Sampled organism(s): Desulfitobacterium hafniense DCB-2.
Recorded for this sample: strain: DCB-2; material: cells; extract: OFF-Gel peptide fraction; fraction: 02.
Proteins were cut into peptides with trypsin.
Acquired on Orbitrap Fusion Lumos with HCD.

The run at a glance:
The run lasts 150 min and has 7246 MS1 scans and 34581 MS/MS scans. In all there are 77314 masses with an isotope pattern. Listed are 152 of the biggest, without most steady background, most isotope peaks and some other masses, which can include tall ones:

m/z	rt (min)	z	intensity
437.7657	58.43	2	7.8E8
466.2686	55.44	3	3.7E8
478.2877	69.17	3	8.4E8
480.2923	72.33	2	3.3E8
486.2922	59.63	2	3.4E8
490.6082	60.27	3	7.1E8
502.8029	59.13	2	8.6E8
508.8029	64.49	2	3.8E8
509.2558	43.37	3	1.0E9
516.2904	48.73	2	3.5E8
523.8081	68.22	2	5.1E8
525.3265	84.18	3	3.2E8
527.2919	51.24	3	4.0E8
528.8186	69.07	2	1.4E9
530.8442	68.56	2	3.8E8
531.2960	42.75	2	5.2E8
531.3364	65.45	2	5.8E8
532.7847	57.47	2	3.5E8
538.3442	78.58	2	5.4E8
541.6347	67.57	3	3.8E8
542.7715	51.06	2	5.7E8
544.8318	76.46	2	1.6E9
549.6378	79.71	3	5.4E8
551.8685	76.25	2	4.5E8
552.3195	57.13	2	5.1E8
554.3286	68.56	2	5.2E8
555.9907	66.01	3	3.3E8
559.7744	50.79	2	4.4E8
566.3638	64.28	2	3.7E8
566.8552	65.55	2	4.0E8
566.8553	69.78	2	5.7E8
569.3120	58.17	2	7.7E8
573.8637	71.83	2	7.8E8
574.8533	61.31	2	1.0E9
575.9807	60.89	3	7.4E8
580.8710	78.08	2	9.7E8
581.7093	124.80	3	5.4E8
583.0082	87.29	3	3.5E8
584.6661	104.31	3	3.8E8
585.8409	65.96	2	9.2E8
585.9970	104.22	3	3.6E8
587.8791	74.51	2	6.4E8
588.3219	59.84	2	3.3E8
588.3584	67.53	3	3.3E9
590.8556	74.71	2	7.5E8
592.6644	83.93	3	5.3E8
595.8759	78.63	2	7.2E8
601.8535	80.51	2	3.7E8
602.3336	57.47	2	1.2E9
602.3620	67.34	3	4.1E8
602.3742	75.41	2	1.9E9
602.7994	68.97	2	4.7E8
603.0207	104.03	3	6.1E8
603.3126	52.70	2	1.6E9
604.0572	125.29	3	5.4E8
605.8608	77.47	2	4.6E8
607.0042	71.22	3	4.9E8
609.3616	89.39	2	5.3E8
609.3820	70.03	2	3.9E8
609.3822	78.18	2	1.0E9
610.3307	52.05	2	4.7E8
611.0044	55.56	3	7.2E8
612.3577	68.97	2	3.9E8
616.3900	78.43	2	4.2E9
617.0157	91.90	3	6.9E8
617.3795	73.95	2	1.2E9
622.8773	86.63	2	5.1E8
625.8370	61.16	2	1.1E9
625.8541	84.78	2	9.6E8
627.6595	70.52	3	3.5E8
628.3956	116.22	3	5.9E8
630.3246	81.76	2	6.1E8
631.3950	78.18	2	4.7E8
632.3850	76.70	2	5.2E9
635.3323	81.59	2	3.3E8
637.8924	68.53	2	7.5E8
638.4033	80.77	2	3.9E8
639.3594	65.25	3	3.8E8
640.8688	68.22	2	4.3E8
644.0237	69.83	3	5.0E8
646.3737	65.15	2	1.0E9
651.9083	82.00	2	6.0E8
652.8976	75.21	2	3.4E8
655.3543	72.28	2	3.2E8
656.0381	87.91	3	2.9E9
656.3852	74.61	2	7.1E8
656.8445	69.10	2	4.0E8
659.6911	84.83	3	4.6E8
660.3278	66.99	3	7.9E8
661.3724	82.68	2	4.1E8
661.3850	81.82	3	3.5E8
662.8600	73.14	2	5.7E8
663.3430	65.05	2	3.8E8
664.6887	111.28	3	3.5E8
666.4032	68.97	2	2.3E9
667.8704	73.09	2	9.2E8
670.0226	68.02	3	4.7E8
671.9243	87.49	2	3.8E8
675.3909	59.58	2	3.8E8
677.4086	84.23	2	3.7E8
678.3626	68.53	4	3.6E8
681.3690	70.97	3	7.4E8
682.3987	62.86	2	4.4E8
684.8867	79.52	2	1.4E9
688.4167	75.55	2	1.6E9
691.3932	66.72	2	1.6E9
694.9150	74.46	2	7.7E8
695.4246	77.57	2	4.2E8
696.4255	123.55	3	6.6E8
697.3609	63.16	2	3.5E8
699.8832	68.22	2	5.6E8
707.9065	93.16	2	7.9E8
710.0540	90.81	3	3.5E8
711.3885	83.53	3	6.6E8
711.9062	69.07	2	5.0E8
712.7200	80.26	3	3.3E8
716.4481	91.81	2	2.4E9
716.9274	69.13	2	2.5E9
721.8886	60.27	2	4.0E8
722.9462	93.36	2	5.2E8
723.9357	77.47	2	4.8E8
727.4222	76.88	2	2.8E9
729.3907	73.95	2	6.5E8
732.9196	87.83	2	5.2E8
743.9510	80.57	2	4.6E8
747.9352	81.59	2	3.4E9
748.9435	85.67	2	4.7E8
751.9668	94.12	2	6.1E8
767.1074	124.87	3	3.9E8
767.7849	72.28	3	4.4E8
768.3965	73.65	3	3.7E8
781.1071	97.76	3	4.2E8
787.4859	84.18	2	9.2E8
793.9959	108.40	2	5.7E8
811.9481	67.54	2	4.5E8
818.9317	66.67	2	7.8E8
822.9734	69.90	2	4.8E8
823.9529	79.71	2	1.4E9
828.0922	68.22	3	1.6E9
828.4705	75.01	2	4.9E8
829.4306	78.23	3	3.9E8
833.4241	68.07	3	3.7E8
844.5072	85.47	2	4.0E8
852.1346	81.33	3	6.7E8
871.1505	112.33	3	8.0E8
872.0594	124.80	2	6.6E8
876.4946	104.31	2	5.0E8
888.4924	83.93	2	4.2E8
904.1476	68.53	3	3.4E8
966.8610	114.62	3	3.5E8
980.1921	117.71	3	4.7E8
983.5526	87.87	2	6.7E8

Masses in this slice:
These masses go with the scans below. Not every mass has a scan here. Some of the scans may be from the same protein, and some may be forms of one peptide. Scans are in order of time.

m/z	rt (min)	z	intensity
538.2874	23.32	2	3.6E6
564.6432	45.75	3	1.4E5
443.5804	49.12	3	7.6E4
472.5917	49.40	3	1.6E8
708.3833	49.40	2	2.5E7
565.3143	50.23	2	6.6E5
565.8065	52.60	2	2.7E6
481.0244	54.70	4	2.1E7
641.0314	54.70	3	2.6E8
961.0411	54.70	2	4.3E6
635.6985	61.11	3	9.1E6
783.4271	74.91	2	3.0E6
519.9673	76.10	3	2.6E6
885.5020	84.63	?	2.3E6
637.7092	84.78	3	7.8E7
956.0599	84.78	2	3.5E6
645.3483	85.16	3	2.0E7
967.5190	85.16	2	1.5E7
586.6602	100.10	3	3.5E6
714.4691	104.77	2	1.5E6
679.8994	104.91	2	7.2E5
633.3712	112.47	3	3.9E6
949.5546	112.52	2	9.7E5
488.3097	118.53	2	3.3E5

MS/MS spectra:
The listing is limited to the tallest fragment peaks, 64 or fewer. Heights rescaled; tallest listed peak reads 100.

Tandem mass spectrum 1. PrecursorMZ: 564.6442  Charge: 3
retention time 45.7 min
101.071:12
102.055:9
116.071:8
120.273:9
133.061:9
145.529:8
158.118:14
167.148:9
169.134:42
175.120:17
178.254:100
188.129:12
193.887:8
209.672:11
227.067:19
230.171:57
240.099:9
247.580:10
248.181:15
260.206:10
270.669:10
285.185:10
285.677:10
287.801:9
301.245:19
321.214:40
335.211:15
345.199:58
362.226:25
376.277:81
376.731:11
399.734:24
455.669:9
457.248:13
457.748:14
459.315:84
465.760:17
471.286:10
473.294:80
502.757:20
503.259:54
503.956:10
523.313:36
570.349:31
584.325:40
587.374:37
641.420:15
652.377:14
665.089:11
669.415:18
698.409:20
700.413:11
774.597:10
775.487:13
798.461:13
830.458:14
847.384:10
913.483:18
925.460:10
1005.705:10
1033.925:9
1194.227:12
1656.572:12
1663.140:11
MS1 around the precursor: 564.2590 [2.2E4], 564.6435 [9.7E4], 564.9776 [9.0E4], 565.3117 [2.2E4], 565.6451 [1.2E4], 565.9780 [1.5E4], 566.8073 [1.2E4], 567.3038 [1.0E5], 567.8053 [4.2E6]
Ion assignments: y1 (376.28) | y2 (523.31) | b2 (473.29) | b3 (570.35) | b3^2 (285.68) | b4 (669.42) | b4^2 (335.21) | b5 (798.46) | b5^2 (399.73) | b6 (913.48) | b6^2 (457.25) | y2-CH4SO (459.32) | y3-CH4SO (587.37) | y5-CH4SO (830.46) | a4 (641.42) | imm(Q) (101.07) | imm(E) (102.06) | tag ion (230.17) | b6^2 isotope (457.75)
Possible sequences:
#1 DK[TMT6plex]PVEDQQM[Oxidation]K[TMT6plex] (secure)
From: Peptidyl-prolyl cis-trans isomerase (Dhaf_2997, B8FYU7)

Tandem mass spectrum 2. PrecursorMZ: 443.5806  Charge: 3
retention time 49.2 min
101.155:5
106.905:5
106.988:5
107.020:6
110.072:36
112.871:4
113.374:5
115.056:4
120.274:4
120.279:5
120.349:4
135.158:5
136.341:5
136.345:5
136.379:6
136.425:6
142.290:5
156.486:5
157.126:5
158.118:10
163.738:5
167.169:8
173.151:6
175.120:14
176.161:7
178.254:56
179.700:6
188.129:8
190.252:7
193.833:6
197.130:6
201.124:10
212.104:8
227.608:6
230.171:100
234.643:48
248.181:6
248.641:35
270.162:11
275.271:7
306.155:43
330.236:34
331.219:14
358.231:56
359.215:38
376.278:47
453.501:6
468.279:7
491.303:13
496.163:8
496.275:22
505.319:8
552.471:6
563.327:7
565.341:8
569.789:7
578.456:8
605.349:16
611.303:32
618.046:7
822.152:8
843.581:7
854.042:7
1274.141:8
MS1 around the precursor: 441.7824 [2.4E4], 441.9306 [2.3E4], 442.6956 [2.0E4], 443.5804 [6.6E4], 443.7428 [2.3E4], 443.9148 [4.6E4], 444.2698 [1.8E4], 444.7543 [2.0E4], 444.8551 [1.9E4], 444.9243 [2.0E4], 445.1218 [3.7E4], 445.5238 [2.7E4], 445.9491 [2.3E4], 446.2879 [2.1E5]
Ion assignments: y1 (376.28) | y2 (491.30) | y3 (605.35) | b1 (359.22) | b2 (496.28) | b2^2 (248.64) | b3 (611.30) | b3^2 (306.16) | a1 (331.22) | a2 (468.28) | imm(H) (110.07) | tag ion (230.17)
Possible sequences:
#1 [TMT6plex]-EHDLNDK[TMT6plex] (secure)
From: Peptidyl-prolyl cis-trans isomerase (Dhaf_2997, B8FYU7)

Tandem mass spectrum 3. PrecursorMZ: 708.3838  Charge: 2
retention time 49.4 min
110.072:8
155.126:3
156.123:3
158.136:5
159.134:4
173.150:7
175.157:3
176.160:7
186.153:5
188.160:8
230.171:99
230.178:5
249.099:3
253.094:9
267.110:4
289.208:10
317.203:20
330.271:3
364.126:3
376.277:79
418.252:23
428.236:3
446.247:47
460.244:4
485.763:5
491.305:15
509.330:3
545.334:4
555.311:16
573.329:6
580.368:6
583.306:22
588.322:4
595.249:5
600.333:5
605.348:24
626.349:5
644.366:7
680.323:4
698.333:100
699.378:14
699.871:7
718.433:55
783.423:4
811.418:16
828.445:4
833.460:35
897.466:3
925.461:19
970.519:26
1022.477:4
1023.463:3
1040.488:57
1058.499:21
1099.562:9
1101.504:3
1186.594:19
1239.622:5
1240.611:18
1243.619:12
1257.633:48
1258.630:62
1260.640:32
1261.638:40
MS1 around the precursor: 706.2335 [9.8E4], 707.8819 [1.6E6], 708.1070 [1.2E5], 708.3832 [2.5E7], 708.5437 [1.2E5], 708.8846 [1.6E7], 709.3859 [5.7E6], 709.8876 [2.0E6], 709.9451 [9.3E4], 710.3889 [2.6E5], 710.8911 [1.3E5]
Against scan 2, this peptide measures about 87.03 Da heavier. The peaks in common include scan 2's y1, y2 and y3. Shifted by that mass: scan 2's b1 to 446.25 (b2 here), b2 to 583.31 (b3 here), b3 to 698.33 (b4 here).
Ion assignments: y1 (376.28) | y2 (491.31) | y3 (605.35) | y4 (718.43) | y5 (833.46) | y6 (970.52) | y6^2 (485.76) | y7 (1099.56) | b1 (317.20) | b2 (446.25) | b3 (583.31) | b4 (698.33) | b5 (811.42) | b6 (925.46) | b7 (1040.49) | y3-NH3 (588.32) | b2-H2O (428.24) | b4-H2O (680.32) | b7-H2O (1022.48) | b7-NH3 (1023.46) | a1 (289.21) | a2 (418.25) | a3 (555.31) | a5 (783.42) | a6 (897.47) | prec-H2O^2 (699.38) | prec-NH3^2 (699.87) | internal-EH-H2O (249.10) | internal-HD (253.09) | internal-EH (267.11) | imm(H) (110.07) | tag ion (230.17)
Possible sequences:
#1 [TMT6plex]-SEHDLNDK[TMT6plex] (secure)
From: Peptidyl-prolyl cis-trans isomerase (Dhaf_2997, B8FYU7)

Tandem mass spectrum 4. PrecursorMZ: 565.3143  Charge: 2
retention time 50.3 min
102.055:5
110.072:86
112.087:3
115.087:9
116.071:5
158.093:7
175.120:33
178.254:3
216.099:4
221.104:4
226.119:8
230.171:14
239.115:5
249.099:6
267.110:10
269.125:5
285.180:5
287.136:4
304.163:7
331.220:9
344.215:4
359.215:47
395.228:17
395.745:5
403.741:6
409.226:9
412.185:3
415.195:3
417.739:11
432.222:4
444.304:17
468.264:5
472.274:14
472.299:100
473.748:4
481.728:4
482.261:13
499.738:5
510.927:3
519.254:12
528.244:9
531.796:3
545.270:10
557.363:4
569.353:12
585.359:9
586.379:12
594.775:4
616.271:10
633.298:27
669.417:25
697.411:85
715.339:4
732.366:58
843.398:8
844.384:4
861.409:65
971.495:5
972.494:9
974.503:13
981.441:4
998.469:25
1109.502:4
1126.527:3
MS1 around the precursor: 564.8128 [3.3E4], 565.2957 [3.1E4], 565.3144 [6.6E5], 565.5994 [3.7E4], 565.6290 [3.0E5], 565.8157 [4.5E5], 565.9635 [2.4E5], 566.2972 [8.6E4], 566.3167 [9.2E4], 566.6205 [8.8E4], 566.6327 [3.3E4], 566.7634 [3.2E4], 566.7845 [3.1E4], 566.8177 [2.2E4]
Ion assignments: y1 (175.12) | y2 (304.16) | y5 (545.27) | b1 (344.22) | b2 (472.27) | b3 (585.36) | y1-NH3 (158.09) | y2-NH3 (287.14) | y4-NH3^2 (216.10) | y5-NH3 (528.24) | a3 (557.36) | imm(E) (102.06) | imm(R-NH3) (112.09) | tag ion (230.17)
Possible sequences:
#1 [TMT6plex]-NQLPGSER (probable)
From: Ig domain protein group 2 domain protein (Dhaf_4476, B8FWI0)

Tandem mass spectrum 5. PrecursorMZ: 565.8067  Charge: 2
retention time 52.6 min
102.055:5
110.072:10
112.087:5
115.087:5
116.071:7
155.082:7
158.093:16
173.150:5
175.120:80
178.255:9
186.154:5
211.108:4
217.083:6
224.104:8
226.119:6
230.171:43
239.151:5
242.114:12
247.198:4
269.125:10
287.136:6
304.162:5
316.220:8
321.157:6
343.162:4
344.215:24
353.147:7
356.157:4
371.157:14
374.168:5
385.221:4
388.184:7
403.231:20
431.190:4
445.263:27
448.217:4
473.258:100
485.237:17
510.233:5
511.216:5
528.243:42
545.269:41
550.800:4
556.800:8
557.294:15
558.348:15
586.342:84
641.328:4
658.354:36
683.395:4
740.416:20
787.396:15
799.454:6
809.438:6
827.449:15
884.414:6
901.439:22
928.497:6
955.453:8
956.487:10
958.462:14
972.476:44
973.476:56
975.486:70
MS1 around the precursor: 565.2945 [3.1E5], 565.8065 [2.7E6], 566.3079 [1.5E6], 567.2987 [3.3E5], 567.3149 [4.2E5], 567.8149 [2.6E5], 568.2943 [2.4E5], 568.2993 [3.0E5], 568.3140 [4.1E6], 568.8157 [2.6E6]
Relative to scan 4, the neutral mass is about 0.98 Da heavier. The peaks in common include scan 4's b1, y1, y2 and y5. Moved by the same mass: that scan's b2 to 473.26, b3 to 586.34.
Ion assignments: y1 (175.12) | y2 (304.16) | y4 (448.22) | y5 (545.27) | y6 (658.35) | y7 (787.40) | b1 (344.22) | b2 (473.26) | b3 (586.34) | b4 (683.40) | b5 (740.42) | b6 (827.45) | b7 (956.49) | y1-NH3 (158.09) | y2-NH3 (287.14) | y3-NH3 (374.17) | y4-NH3 (431.19) | y5-NH3 (528.24) | y6-NH3 (641.33) | b6-H2O (809.44) | a1 (316.22) | a2 (445.26) | a3 (558.35) | a6 (799.45) | a7 (928.50) | prec-H2O^2 (556.80) | prec-NH3^2 (557.29) | internal-PG (155.08) | internal-SE (217.08) | internal-PGS-H2O (224.10) | internal-PGS (242.11) | internal-PGSE (371.16) | imm(E) (102.06) | imm(R-NH3) (112.09) | tag ion (230.17)
Possible sequences:
#1 [TMT6plex]-NQ[Deamidated]LPGSER (secure)
From: Ig domain protein group 2 domain protein (Dhaf_4476, B8FWI0)

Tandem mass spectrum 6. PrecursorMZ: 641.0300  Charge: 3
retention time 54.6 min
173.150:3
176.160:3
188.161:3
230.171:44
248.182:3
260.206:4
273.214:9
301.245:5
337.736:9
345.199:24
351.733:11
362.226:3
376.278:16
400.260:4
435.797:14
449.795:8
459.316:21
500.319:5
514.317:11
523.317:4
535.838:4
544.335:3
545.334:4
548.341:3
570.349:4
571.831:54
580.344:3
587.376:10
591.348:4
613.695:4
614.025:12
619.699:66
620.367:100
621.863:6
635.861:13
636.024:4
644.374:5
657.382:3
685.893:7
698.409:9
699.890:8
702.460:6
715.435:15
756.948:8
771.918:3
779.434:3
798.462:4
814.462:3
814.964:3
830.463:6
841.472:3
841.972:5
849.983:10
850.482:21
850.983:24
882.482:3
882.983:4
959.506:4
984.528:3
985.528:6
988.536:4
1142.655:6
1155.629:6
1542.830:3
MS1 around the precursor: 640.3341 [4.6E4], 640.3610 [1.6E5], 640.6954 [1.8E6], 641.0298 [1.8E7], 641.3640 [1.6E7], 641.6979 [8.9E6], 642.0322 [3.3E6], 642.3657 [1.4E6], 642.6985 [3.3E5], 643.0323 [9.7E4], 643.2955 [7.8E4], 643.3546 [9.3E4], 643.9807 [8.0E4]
Relative to scan 1, this peptide measures about 229.16 Da heavier. The peaks in common include that scan's y1 and y2. Shifted by that mass, divided by the ion's charge: scan 1's b2 to 702.46, b3^2 to 400.26, b4^2 to 449.80, b5^2 to 514.32, b6 to 1142.66.
Ion assignments: y1 (376.28) | y2 (523.32) | y4 (779.43) | b1 (345.20) | b2 (702.46) | b2^2 (351.73) | b3^2 (400.26) | b4^2 (449.80) | b5^2 (514.32) | b6 (1142.66) | b6^2 (571.83) | b7^2 (635.86) | b8^2 (699.89) | y2-CH4SO (459.32) | y3-CH4SO (587.38) | y4-CH4SO (715.44) | y5-CH4SO (830.46) | y6-CH4SO (959.51) | y8-CH4SO (1155.63) | prec-CH4SO^3 (619.70) | tag ion (230.17)
Possible sequences:
#1 [TMT6plex]-DK[TMT6plex]PVEDQQM[Oxidation]K[TMT6plex] (secure)
From: Peptidyl-prolyl cis-trans isomerase (Dhaf_2997, B8FYU7)

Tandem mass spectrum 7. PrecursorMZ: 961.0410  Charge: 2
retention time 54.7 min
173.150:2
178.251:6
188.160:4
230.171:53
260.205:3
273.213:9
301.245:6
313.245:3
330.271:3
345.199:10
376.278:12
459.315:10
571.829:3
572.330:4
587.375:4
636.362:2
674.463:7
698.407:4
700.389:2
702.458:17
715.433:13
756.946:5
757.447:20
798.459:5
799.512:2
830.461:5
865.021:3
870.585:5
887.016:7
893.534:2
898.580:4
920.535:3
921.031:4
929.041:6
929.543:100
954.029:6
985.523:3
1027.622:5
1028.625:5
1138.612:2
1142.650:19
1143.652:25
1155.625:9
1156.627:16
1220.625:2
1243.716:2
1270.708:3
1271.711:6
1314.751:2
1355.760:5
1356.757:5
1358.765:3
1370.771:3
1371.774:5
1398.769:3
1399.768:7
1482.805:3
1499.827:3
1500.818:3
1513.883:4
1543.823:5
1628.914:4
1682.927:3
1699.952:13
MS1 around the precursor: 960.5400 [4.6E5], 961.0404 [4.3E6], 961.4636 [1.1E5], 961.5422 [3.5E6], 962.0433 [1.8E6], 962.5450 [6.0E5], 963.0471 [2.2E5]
The same neutral mass as scan 6, in a different charge state and at about the same time. Shared peaks include scan 6's b1, b2, b6, b6^2 and y1.
Ion assignments: y1 (376.28) | b1 (345.20) | b2 (702.46) | b3 (799.51) | b4 (898.58) | b5 (1027.62) | b6 (1142.65) | b6^2 (571.83) | b7 (1270.71) | b8 (1398.77) | y2-CH4SO (459.32) | y3-CH4SO (587.38) | y4-CH4SO (715.43) | y5-CH4SO (830.46) | y8-CH4SO (1155.63) | a2 (674.46) | a4 (870.59) | a8 (1370.77) | prec-CH4SO^2 (929.04) | tag ion (230.17) | b6^2 isotope (572.33) | b5 isotope (1028.63) | b6 isotope (1143.65)
Possible sequences:
#1 [TMT6plex]-DK[TMT6plex]PVEDQQM[Oxidation]K[TMT6plex] (secure)
From: Peptidyl-prolyl cis-trans isomerase (Dhaf_2997, B8FYU7)

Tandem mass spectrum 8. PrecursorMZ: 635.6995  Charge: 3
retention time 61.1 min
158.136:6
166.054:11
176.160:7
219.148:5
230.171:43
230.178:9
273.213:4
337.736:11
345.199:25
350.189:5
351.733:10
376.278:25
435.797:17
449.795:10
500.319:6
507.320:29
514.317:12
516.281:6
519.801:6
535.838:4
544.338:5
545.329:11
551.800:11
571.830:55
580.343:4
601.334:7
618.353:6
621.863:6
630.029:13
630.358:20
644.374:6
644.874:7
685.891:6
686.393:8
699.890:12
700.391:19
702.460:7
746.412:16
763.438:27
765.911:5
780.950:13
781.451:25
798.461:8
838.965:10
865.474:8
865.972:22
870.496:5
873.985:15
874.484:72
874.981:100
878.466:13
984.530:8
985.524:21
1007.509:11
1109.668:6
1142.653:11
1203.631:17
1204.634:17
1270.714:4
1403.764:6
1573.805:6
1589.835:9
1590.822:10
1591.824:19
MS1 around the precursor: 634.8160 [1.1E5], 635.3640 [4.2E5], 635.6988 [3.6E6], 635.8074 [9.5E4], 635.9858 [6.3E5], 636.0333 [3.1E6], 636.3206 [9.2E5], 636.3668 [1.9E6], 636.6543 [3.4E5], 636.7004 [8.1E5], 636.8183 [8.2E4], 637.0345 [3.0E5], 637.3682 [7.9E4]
Compared with scan 7, this peptide measures about 15.99 Da lighter. Shared peaks include scan 7's b1, b2, b6, b6^2, b7 and y1.
Ion assignments: y1 (376.28) | y2 (507.32) | y4 (763.44) | y5 (878.47) | y6 (1007.51) | y8 (1203.63) | y9^2 (780.95) | b1 (345.20) | b2 (702.46) | b2^2 (351.73) | b4^2 (449.80) | b5^2 (514.32) | b6 (1142.65) | b6^2 (571.83) | b7 (1270.71) | b8^2 (699.89) | y3-NH3 (618.35) | y4-NH3 (746.41) | prec-NH3^3 (630.03) | tag ion (230.17) | prec-NH3^3 isotope (630.36) | b8^2 isotope (700.39) | y8 isotope (1204.63)
Possible sequences:
#1 [TMT6plex]-DK[TMT6plex]PVEDQQMK[TMT6plex] (secure)
From: Peptidyl-prolyl cis-trans isomerase (Dhaf_2997, B8FYU7)

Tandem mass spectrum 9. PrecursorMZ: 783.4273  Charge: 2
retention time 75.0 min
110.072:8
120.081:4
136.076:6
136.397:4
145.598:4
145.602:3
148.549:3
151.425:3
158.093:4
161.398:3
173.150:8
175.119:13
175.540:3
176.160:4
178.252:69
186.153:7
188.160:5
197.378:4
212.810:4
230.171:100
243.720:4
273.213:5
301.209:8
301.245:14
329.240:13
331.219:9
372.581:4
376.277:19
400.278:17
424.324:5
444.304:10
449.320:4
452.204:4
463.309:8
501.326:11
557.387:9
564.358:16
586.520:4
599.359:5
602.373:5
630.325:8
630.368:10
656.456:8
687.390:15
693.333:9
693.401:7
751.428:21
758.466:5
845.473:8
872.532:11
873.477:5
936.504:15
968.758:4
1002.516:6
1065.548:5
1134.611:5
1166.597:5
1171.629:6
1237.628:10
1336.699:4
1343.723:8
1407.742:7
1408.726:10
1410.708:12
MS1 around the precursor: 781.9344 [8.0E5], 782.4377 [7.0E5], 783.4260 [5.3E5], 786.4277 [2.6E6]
Ion assignments: y1 (376.28) | y2 (463.31) | y3 (564.36) | y4 (693.40) | y6 (936.50) | y7 (1065.55) | y8 (1166.60) | y9 (1237.63) | b1 (329.24) | b2 (400.28) | b3 (501.33) | b4 (630.37) | b5 (687.39) | b6 (873.48) | b7 (1002.52) | a1 (301.25) | a4 (602.37) | a6 (845.47) | tag ion (230.17)
Possible sequences:
#1 [TMT6plex]-VATEGWETSK[TMT6plex] (probable)
From: Putative cell wall binding repeat 2-containing protein (Dhaf_1321, B8G259)

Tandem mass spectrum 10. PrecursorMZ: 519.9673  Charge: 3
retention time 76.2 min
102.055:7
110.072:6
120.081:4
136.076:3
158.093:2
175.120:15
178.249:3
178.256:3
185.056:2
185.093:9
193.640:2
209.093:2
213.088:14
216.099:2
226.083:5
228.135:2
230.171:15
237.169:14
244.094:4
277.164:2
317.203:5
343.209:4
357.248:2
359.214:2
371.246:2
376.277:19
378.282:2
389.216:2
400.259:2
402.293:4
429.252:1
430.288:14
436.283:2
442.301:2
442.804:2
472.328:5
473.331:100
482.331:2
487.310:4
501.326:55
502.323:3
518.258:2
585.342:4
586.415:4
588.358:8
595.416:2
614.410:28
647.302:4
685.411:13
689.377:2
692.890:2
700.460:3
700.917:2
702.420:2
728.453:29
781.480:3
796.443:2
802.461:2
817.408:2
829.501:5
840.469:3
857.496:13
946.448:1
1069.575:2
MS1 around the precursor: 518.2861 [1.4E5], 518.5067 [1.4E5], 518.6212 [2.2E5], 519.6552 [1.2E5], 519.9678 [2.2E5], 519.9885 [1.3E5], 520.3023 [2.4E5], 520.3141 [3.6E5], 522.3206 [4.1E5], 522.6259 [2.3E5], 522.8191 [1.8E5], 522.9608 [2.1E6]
Ion assignments: y1 (175.12) | y3 (389.22) | y4 (518.26) | y5 (647.30) | y7 (817.41) | y8 (946.45) | b1^2 (193.64) | b4^2 (371.25) | b8^2 (585.34) | y1-NH3 (158.09) | b2-NH3 (482.33) | b3-NH3 (595.42) | b5-NH3 (781.48) | imm(E) (102.06) | tag ion (230.17)
Possible sequences:
#1 [TMT6plex]-RIIEGIEEVDR (probable)
From: Peptidyl-prolyl cis-trans isomerase (Dhaf_2997, B8FYU7)

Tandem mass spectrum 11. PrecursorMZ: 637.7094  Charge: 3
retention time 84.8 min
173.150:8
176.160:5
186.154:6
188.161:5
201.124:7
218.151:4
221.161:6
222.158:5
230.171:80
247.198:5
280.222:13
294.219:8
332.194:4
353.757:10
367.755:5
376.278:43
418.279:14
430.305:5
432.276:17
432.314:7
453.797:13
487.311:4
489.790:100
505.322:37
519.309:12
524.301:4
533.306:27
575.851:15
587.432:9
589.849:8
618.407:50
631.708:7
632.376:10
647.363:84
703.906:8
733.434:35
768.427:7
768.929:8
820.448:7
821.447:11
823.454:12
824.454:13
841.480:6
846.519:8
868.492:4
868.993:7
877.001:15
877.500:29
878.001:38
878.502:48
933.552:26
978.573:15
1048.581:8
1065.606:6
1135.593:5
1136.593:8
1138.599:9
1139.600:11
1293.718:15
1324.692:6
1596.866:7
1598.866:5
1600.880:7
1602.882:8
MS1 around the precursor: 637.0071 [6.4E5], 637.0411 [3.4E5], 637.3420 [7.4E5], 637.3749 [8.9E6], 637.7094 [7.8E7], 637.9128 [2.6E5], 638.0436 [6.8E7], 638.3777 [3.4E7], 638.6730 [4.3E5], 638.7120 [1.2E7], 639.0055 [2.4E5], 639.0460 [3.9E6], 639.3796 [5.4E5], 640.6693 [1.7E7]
Ion assignments: y1 (376.28) | y2 (505.32) | y3 (618.41) | y4 (733.43) | y5 (846.52) | y6 (933.55) | y7 (1048.58) | y9 (1324.69) | b1 (587.43) | b1^2 (294.22) | b2^2 (367.76) | b3^2 (432.28) | b4 (978.57) | b4^2 (489.79) | b5 (1065.61) | b5^2 (533.31) | b6^2 (589.85) | b7 (1293.72) | b7^2 (647.36) | b8^2 (703.91) | b9^2 (768.43) | y2-H2O (487.31) | b5-H2O^2 (524.30) | prec-H2O^3 (631.71) | internal-SL (201.12) | tag ion (230.17) | b9^2 isotope (768.93)
Possible sequences:
#1 [TMT6plex]-K[TMT6plex]FEDSLDLEK[TMT6plex] (secure)
From: Ig domain protein group 2 domain protein (Dhaf_4476, B8FWI0)

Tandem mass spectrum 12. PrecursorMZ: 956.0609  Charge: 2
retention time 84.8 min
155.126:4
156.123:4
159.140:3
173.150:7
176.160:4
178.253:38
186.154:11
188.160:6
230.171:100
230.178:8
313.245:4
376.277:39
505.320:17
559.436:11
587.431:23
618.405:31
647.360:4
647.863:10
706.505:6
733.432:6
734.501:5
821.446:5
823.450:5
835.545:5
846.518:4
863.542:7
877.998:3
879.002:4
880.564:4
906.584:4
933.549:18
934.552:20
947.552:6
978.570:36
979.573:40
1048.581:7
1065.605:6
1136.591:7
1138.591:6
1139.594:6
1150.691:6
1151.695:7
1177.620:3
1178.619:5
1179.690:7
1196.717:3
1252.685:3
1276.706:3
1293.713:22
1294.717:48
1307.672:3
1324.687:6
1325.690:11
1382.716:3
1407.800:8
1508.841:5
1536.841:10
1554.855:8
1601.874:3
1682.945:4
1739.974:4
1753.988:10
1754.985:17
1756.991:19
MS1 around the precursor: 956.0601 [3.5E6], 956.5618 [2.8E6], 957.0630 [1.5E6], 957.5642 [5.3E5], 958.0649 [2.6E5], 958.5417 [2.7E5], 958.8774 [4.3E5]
The same neutral mass as scan 11, in a different charge state and at about the same time. Shared peaks include that scan's y1, y2, y3, y4, y5, y6, y7 and y9.
Ion assignments: y1 (376.28) | y2 (505.32) | y3 (618.41) | y4 (733.43) | y5 (846.52) | y6 (933.55) | y7 (1048.58) | y8 (1177.62) | y9 (1324.69) | b1 (587.43) | b2 (734.50) | b3 (863.54) | b4 (978.57) | b5 (1065.61) | b7 (1293.71) | b7^2 (647.36) | y9-NH3 (1307.67) | a1 (559.44) | a2 (706.51) | a3 (835.55) | prec-NH3^2 (947.55) | tag ion (230.17) | y6 isotope (934.55) | b4 isotope (979.57)
Possible sequences:
#1 [TMT6plex]-K[TMT6plex]FEDSLDLEK[TMT6plex] (secure)
From: Ig domain protein group 2 domain protein (Dhaf_4476, B8FWI0)

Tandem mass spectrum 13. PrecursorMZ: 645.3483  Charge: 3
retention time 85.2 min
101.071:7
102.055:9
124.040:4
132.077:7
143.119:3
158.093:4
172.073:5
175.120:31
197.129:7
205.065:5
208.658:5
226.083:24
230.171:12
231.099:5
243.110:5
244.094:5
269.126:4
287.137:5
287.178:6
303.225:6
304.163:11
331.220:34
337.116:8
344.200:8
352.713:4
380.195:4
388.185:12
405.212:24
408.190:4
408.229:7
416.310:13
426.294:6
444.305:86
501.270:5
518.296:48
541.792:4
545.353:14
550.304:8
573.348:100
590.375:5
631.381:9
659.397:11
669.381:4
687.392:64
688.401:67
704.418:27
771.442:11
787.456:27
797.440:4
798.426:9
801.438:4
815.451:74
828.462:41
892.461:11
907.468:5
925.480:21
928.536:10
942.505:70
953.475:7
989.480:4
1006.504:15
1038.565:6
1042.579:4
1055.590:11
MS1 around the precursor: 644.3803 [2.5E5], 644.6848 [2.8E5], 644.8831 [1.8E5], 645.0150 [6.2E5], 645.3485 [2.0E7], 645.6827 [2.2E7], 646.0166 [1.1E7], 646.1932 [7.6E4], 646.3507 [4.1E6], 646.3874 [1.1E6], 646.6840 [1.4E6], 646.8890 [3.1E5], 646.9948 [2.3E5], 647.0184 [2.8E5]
Ion assignments: y1 (175.12) | y2 (304.16) | y3 (405.21) | y4 (518.30) | y5 (631.38) | y6 (688.40) | y8 (892.46) | y9 (1006.50) | b1 (331.22) | b2 (444.31) | b3 (573.35) | b4 (687.39) | b5 (815.45) | b6 (928.54) | b7 (1042.58) | y1-NH3 (158.09) | y2-NH3 (287.14) | y3-NH3 (388.19) | y4-NH3 (501.27) | y7-CH4SO (771.44) | y8-CH4SO (828.46) | y9-CH4SO (942.51) | y9-NH3 (989.48) | y10-CH4SO (1055.59) | b2-H2O (426.29) | b4-H2O (669.38) | b5-H2O (797.44) | b5-NH3 (798.43) | a1 (303.23) | a2 (416.31) | a3 (545.35) | a4 (659.40) | a5 (787.46) | internal-NG (172.07) | internal-GM[Oxidation] (205.07) | internal-EN-H2O (226.08) | internal-TE (231.10) | internal-NQ (243.11) | internal-EN (244.09) | imm(Q) (101.07) | imm(E) (102.06) | tag ion (230.17)
Possible sequences:
#1 [TMT6plex]-TIENQLNGM[Oxidation]GILTER (secure)
From: Ig domain protein group 2 domain protein (Dhaf_4476, B8FWI0)

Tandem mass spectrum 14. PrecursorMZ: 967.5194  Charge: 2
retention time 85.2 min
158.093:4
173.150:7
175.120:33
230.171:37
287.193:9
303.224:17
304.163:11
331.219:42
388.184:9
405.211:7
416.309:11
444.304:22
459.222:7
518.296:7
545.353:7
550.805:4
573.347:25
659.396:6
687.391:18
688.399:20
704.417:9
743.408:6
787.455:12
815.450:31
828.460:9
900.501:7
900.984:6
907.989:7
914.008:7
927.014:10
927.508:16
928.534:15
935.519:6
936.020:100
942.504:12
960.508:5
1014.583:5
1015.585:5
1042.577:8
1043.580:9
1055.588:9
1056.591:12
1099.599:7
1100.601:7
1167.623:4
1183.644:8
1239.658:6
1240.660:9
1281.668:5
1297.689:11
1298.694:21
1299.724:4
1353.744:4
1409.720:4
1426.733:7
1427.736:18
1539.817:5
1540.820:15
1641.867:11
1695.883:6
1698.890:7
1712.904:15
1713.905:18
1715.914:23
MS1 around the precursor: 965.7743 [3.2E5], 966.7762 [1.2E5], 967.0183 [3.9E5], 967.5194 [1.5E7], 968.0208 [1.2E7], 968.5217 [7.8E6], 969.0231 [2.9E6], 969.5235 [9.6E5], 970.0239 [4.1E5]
Same neutral mass as scan 13, at another charge and at about the same time. Recurring here: that scan's b5, b6, b7, y1, y2, y3, y4 and y6.
Ion assignments: y1 (175.12) | y2 (304.16) | y3 (405.21) | y4 (518.30) | y6 (688.40) | b1 (331.22) | b2 (444.30) | b3 (573.35) | b4 (687.39) | b5 (815.45) | b6 (928.53) | b7 (1042.58) | b8 (1099.60) | y1-NH3 (158.09) | y3-NH3 (388.18) | y8-CH4SO (828.46) | y9-CH4SO (942.50) | y10-CH4SO (1055.59) | y11-CH4SO (1183.64) | y12-CH4SO (1297.69) | y13-CH4SO (1426.73) | y14-CH4SO (1539.82) | b10-CH4SO (1239.66) | a1 (303.22) | a2 (416.31) | a3 (545.35) | a4 (659.40) | a5 (787.46) | a7 (1014.58) | prec-CH4SO^2 (935.52) | tag ion (230.17) | a7 isotope (1015.59) | b7 isotope (1043.58) | y10-CH4SO isotope (1056.59) | b8 isotope (1100.60) | b10-CH4SO isotope (1240.66)
Possible sequences:
#1 [TMT6plex]-TIENQLNGM[Oxidation]GILTER (secure)
From: Ig domain protein group 2 domain protein (Dhaf_4476, B8FWI0)

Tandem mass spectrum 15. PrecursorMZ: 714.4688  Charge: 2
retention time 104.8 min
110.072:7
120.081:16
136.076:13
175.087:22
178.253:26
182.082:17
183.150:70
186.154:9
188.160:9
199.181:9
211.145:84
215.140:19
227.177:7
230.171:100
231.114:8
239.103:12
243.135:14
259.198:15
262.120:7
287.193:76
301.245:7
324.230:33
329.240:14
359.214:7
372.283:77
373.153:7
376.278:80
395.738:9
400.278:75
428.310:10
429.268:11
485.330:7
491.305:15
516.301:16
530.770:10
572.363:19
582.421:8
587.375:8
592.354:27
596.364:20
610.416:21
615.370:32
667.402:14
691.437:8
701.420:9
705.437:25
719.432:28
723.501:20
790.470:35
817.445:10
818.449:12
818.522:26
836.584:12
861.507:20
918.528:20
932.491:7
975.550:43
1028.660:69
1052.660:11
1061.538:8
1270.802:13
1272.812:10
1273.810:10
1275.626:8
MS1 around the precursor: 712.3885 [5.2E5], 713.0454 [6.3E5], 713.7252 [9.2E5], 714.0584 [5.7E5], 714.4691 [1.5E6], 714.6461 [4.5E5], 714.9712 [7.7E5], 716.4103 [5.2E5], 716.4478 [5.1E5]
Ion assignments: y1 (376.28) | y2 (491.31) | y3 (592.35) | y4 (705.44) | y5 (818.52) | y7 (1028.66) | b1 (287.19) | b2 (400.28) | b4 (610.42) | b5 (723.50) | b6 (836.58) | b8 (1052.66) | a1 (259.20) | a2 (372.28) | a4 (582.42) | internal-IPI (324.23) | tag ion (230.17)
Possible sequences:
#1 [TMT6plex]-GIPILLTDK[TMT6plex] (secure)
From: Ig domain protein group 2 domain protein (Dhaf_4476, B8FWI0)

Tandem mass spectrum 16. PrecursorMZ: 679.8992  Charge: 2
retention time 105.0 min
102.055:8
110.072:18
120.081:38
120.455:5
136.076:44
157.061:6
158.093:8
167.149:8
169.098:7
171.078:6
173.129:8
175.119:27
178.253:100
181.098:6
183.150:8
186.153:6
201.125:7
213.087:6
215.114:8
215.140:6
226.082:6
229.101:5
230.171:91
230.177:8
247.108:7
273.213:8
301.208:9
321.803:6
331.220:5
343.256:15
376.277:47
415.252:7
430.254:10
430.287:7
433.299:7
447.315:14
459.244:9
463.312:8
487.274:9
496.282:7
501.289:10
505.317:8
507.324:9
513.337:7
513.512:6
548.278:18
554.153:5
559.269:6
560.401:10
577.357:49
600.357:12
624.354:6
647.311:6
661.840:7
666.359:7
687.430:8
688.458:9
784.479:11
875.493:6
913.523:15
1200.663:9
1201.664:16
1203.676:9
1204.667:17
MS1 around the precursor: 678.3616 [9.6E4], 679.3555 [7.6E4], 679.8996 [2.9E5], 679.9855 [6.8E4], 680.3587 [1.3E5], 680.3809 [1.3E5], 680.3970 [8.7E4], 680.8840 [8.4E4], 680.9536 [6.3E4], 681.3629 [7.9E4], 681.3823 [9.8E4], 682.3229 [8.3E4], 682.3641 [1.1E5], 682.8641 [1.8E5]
Ion assignments: y1 (175.12) | b1 (301.21) | b2 (430.25) | b3 (487.27) | b4 (600.36) | b6 (784.48) | b7 (913.52) | y1-NH3 (158.09) | y2-NH3 (215.11) | a1 (273.21) | imm(E) (102.06) | tag ion (230.17)
Possible sequences:
#1 [TMT6plex]-AEGILAELTGR (probable)
From: uroporphyrinogen-III C-methyltransferase (Dhaf_0701, B8FVX9)

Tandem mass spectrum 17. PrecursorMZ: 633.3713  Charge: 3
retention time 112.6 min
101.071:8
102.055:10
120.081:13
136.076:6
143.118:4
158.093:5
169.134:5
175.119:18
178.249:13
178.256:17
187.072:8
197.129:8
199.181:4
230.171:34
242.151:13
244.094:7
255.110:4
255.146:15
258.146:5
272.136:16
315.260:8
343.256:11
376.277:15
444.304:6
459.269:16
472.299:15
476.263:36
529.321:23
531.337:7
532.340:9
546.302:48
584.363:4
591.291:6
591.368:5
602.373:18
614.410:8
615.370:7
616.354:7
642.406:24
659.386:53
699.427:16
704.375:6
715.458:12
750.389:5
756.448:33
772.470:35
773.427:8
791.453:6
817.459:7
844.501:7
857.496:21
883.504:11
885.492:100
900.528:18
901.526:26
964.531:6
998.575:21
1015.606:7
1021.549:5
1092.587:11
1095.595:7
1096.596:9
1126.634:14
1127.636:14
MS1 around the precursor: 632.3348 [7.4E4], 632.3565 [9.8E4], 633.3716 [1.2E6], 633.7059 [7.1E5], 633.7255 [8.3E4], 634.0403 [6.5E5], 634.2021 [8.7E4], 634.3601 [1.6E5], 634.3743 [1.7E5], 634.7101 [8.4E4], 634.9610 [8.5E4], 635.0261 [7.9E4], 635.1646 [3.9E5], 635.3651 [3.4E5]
Ion assignments: y1 (175.12) | y4 (459.27) | y5 (546.30) | y6 (659.39) | y7 (772.47) | y8 (900.53) | b1 (343.26) | b2 (472.30) | b3 (529.32) | b4 (642.41) | b5 (699.43) | b6 (756.45) | b7 (885.49) | b8 (998.58) | b9 (1126.63) | y1-NH3 (158.09) | y2-NH3 (272.14) | y8-NH3 (883.50) | a1 (315.26) | a2 (444.30) | a4 (614.41) | a7 (857.50) | internal-EG (187.07) | internal-LQ (242.15) | internal-GGE (244.09) | internal-ISG (258.15) | imm(Q) (101.07) | imm(E) (102.06) | tag ion (230.17) | b9 isotope (1127.64)
Possible sequences:
#1 [TMT6plex]-IEGLGGELQIISGINR (secure)
From: Histidine kinase (Dhaf_0099, B8FY63)

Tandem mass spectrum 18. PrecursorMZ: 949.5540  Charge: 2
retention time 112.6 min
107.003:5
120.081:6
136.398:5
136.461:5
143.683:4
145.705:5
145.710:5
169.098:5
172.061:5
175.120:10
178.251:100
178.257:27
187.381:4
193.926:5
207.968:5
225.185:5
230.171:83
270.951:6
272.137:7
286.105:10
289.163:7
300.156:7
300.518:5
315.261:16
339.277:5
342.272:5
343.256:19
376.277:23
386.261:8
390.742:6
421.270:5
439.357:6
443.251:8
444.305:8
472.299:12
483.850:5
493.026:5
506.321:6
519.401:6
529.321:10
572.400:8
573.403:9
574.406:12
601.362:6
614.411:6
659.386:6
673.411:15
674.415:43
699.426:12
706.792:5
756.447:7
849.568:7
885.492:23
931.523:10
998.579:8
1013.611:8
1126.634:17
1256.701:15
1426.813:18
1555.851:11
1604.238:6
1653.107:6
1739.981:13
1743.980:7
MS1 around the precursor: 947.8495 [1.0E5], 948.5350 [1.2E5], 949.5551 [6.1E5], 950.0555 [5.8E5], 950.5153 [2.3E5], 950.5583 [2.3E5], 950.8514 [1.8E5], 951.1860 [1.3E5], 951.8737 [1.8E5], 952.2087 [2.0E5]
The same neutral mass as scan 17, in a different charge state and at about the same time. The peaks in common include scan 17's b3, b5, b6, b7, b8, b9, y1 and y6.
Ion assignments: y1 (175.12) | y2 (289.16) | y6 (659.39) | y9 (1013.61) | y12 (1256.70) | y14 (1426.81) | y15 (1555.85) | b1 (343.26) | b2 (472.30) | b3 (529.32) | b5 (699.43) | b6 (756.45) | b7 (885.49) | b8 (998.58) | b9 (1126.63) | y2-NH3 (272.14) | a1 (315.26) | a2 (444.31) | internal-EGL (300.16) | tag ion (230.17)
Possible sequences:
#1 [TMT6plex]-IEGLGGELQIISGINR (secure)
From: Histidine kinase (Dhaf_0099, B8FY63)

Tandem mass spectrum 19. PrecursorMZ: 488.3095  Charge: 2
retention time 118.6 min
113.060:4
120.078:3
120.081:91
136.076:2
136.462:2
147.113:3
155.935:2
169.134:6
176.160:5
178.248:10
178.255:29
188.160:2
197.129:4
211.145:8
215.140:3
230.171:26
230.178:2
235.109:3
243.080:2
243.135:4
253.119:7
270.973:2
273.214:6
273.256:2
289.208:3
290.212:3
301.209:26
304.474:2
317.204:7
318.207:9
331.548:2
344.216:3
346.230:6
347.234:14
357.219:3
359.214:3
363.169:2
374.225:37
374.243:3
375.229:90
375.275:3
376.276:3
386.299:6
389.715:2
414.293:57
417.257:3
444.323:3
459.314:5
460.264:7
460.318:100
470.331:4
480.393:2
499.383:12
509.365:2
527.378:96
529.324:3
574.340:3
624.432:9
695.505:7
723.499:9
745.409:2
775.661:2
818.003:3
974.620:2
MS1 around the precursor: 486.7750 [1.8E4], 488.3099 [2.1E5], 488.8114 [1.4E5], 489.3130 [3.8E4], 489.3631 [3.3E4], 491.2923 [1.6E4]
Ion assignments: y2 (253.12) | b1 (301.21) | b2 (414.29) | b3 (527.38) | b4 (624.43) | b5 (723.50) | y2-H2O (235.11) | b3-H2O (509.37) | a1 (273.21) | a2 (386.30) | a3 (499.38) | a5 (695.51) | internal-PV-CO (169.13) | internal-PV (197.13) | internal-IP (211.15) | imm(F) (120.08) | tag ion (230.17)
Possible sequences:
#1 [TMT6plex]-ALIPVFS (outside chance)
From: Histidine kinase (Dhaf_0099, B8FY63), if the peptide is right

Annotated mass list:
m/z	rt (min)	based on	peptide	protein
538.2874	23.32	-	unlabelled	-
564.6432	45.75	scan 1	DK[TMT6plex]PVEDQQM[Oxidation]K[TMT6plex]	Peptidyl-prolyl cis-trans isomerase (B8FYU7)
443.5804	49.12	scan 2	[TMT6plex]-EHDLNDK[TMT6plex]	Peptidyl-prolyl cis-trans isomerase (B8FYU7)
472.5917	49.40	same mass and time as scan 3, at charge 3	[TMT6plex]-SEHDLNDK[TMT6plex]	Peptidyl-prolyl cis-trans isomerase (B8FYU7)
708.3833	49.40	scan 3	[TMT6plex]-SEHDLNDK[TMT6plex]	Peptidyl-prolyl cis-trans isomerase (B8FYU7)
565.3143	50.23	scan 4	[TMT6plex]-NQLPGSER	Ig domain protein group 2 domain protein (B8FWI0)
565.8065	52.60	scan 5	[TMT6plex]-NQ[Deamidated]LPGSER	Ig domain protein group 2 domain protein (B8FWI0)
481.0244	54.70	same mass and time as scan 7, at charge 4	[TMT6plex]-DK[TMT6plex]PVEDQQM[Oxidation]K[TMT6plex]	Peptidyl-prolyl cis-trans isomerase (B8FYU7)
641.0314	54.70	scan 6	[TMT6plex]-DK[TMT6plex]PVEDQQM[Oxidation]K[TMT6plex]	Peptidyl-prolyl cis-trans isomerase (B8FYU7)
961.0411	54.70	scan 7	[TMT6plex]-DK[TMT6plex]PVEDQQM[Oxidation]K[TMT6plex]	Peptidyl-prolyl cis-trans isomerase (B8FYU7)
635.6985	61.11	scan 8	[TMT6plex]-DK[TMT6plex]PVEDQQMK[TMT6plex]	Peptidyl-prolyl cis-trans isomerase (B8FYU7)
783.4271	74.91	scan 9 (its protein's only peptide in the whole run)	[TMT6plex]-VATEGWETSK[TMT6plex]	Putative cell wall binding repeat 2-containing protein (B8G259) (rests on one peptide)
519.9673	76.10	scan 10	[TMT6plex]-RIIEGIEEVDR	Peptidyl-prolyl cis-trans isomerase (B8FYU7)
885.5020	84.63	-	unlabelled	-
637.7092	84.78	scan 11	[TMT6plex]-K[TMT6plex]FEDSLDLEK[TMT6plex]	Ig domain protein group 2 domain protein (B8FWI0)
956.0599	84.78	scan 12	[TMT6plex]-K[TMT6plex]FEDSLDLEK[TMT6plex]	Ig domain protein group 2 domain protein (B8FWI0)
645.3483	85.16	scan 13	[TMT6plex]-TIENQLNGM[Oxidation]GILTER	Ig domain protein group 2 domain protein (B8FWI0)
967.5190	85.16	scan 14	[TMT6plex]-TIENQLNGM[Oxidation]GILTER	Ig domain protein group 2 domain protein (B8FWI0)
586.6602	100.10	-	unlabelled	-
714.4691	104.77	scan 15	[TMT6plex]-GIPILLTDK[TMT6plex]	Ig domain protein group 2 domain protein (B8FWI0)
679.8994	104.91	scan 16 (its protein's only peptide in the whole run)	[TMT6plex]-AEGILAELTGR	uroporphyrinogen-III C-methyltransferase (B8FVX9) (rests on one peptide)
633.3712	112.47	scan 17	[TMT6plex]-IEGLGGELQIISGINR	Histidine kinase (B8FY63)
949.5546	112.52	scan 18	[TMT6plex]-IEGLGGELQIISGINR	Histidine kinase (B8FY63)
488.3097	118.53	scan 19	[TMT6plex]-ALIPVFS (only a guess)	Histidine kinase (B8FY63), if the peptide is right

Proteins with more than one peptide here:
- Scans 1, 2, 3, 6, 7, 8 and 10: 4 peptides of Peptidyl-prolyl cis-trans isomerase (Dhaf_2997, B8FYU7). These scans cover residues 2-9, 133-143 and 153-162 of its 169 residues.
- Scans 4, 5, 11, 12, 13, 14 and 15: 4 peptides of Ig domain protein group 2 domain protein (Dhaf_4476, B8FWI0). These scans cover residues 364-378, 424-432, 466-473 and 489-498 of its 570 residues.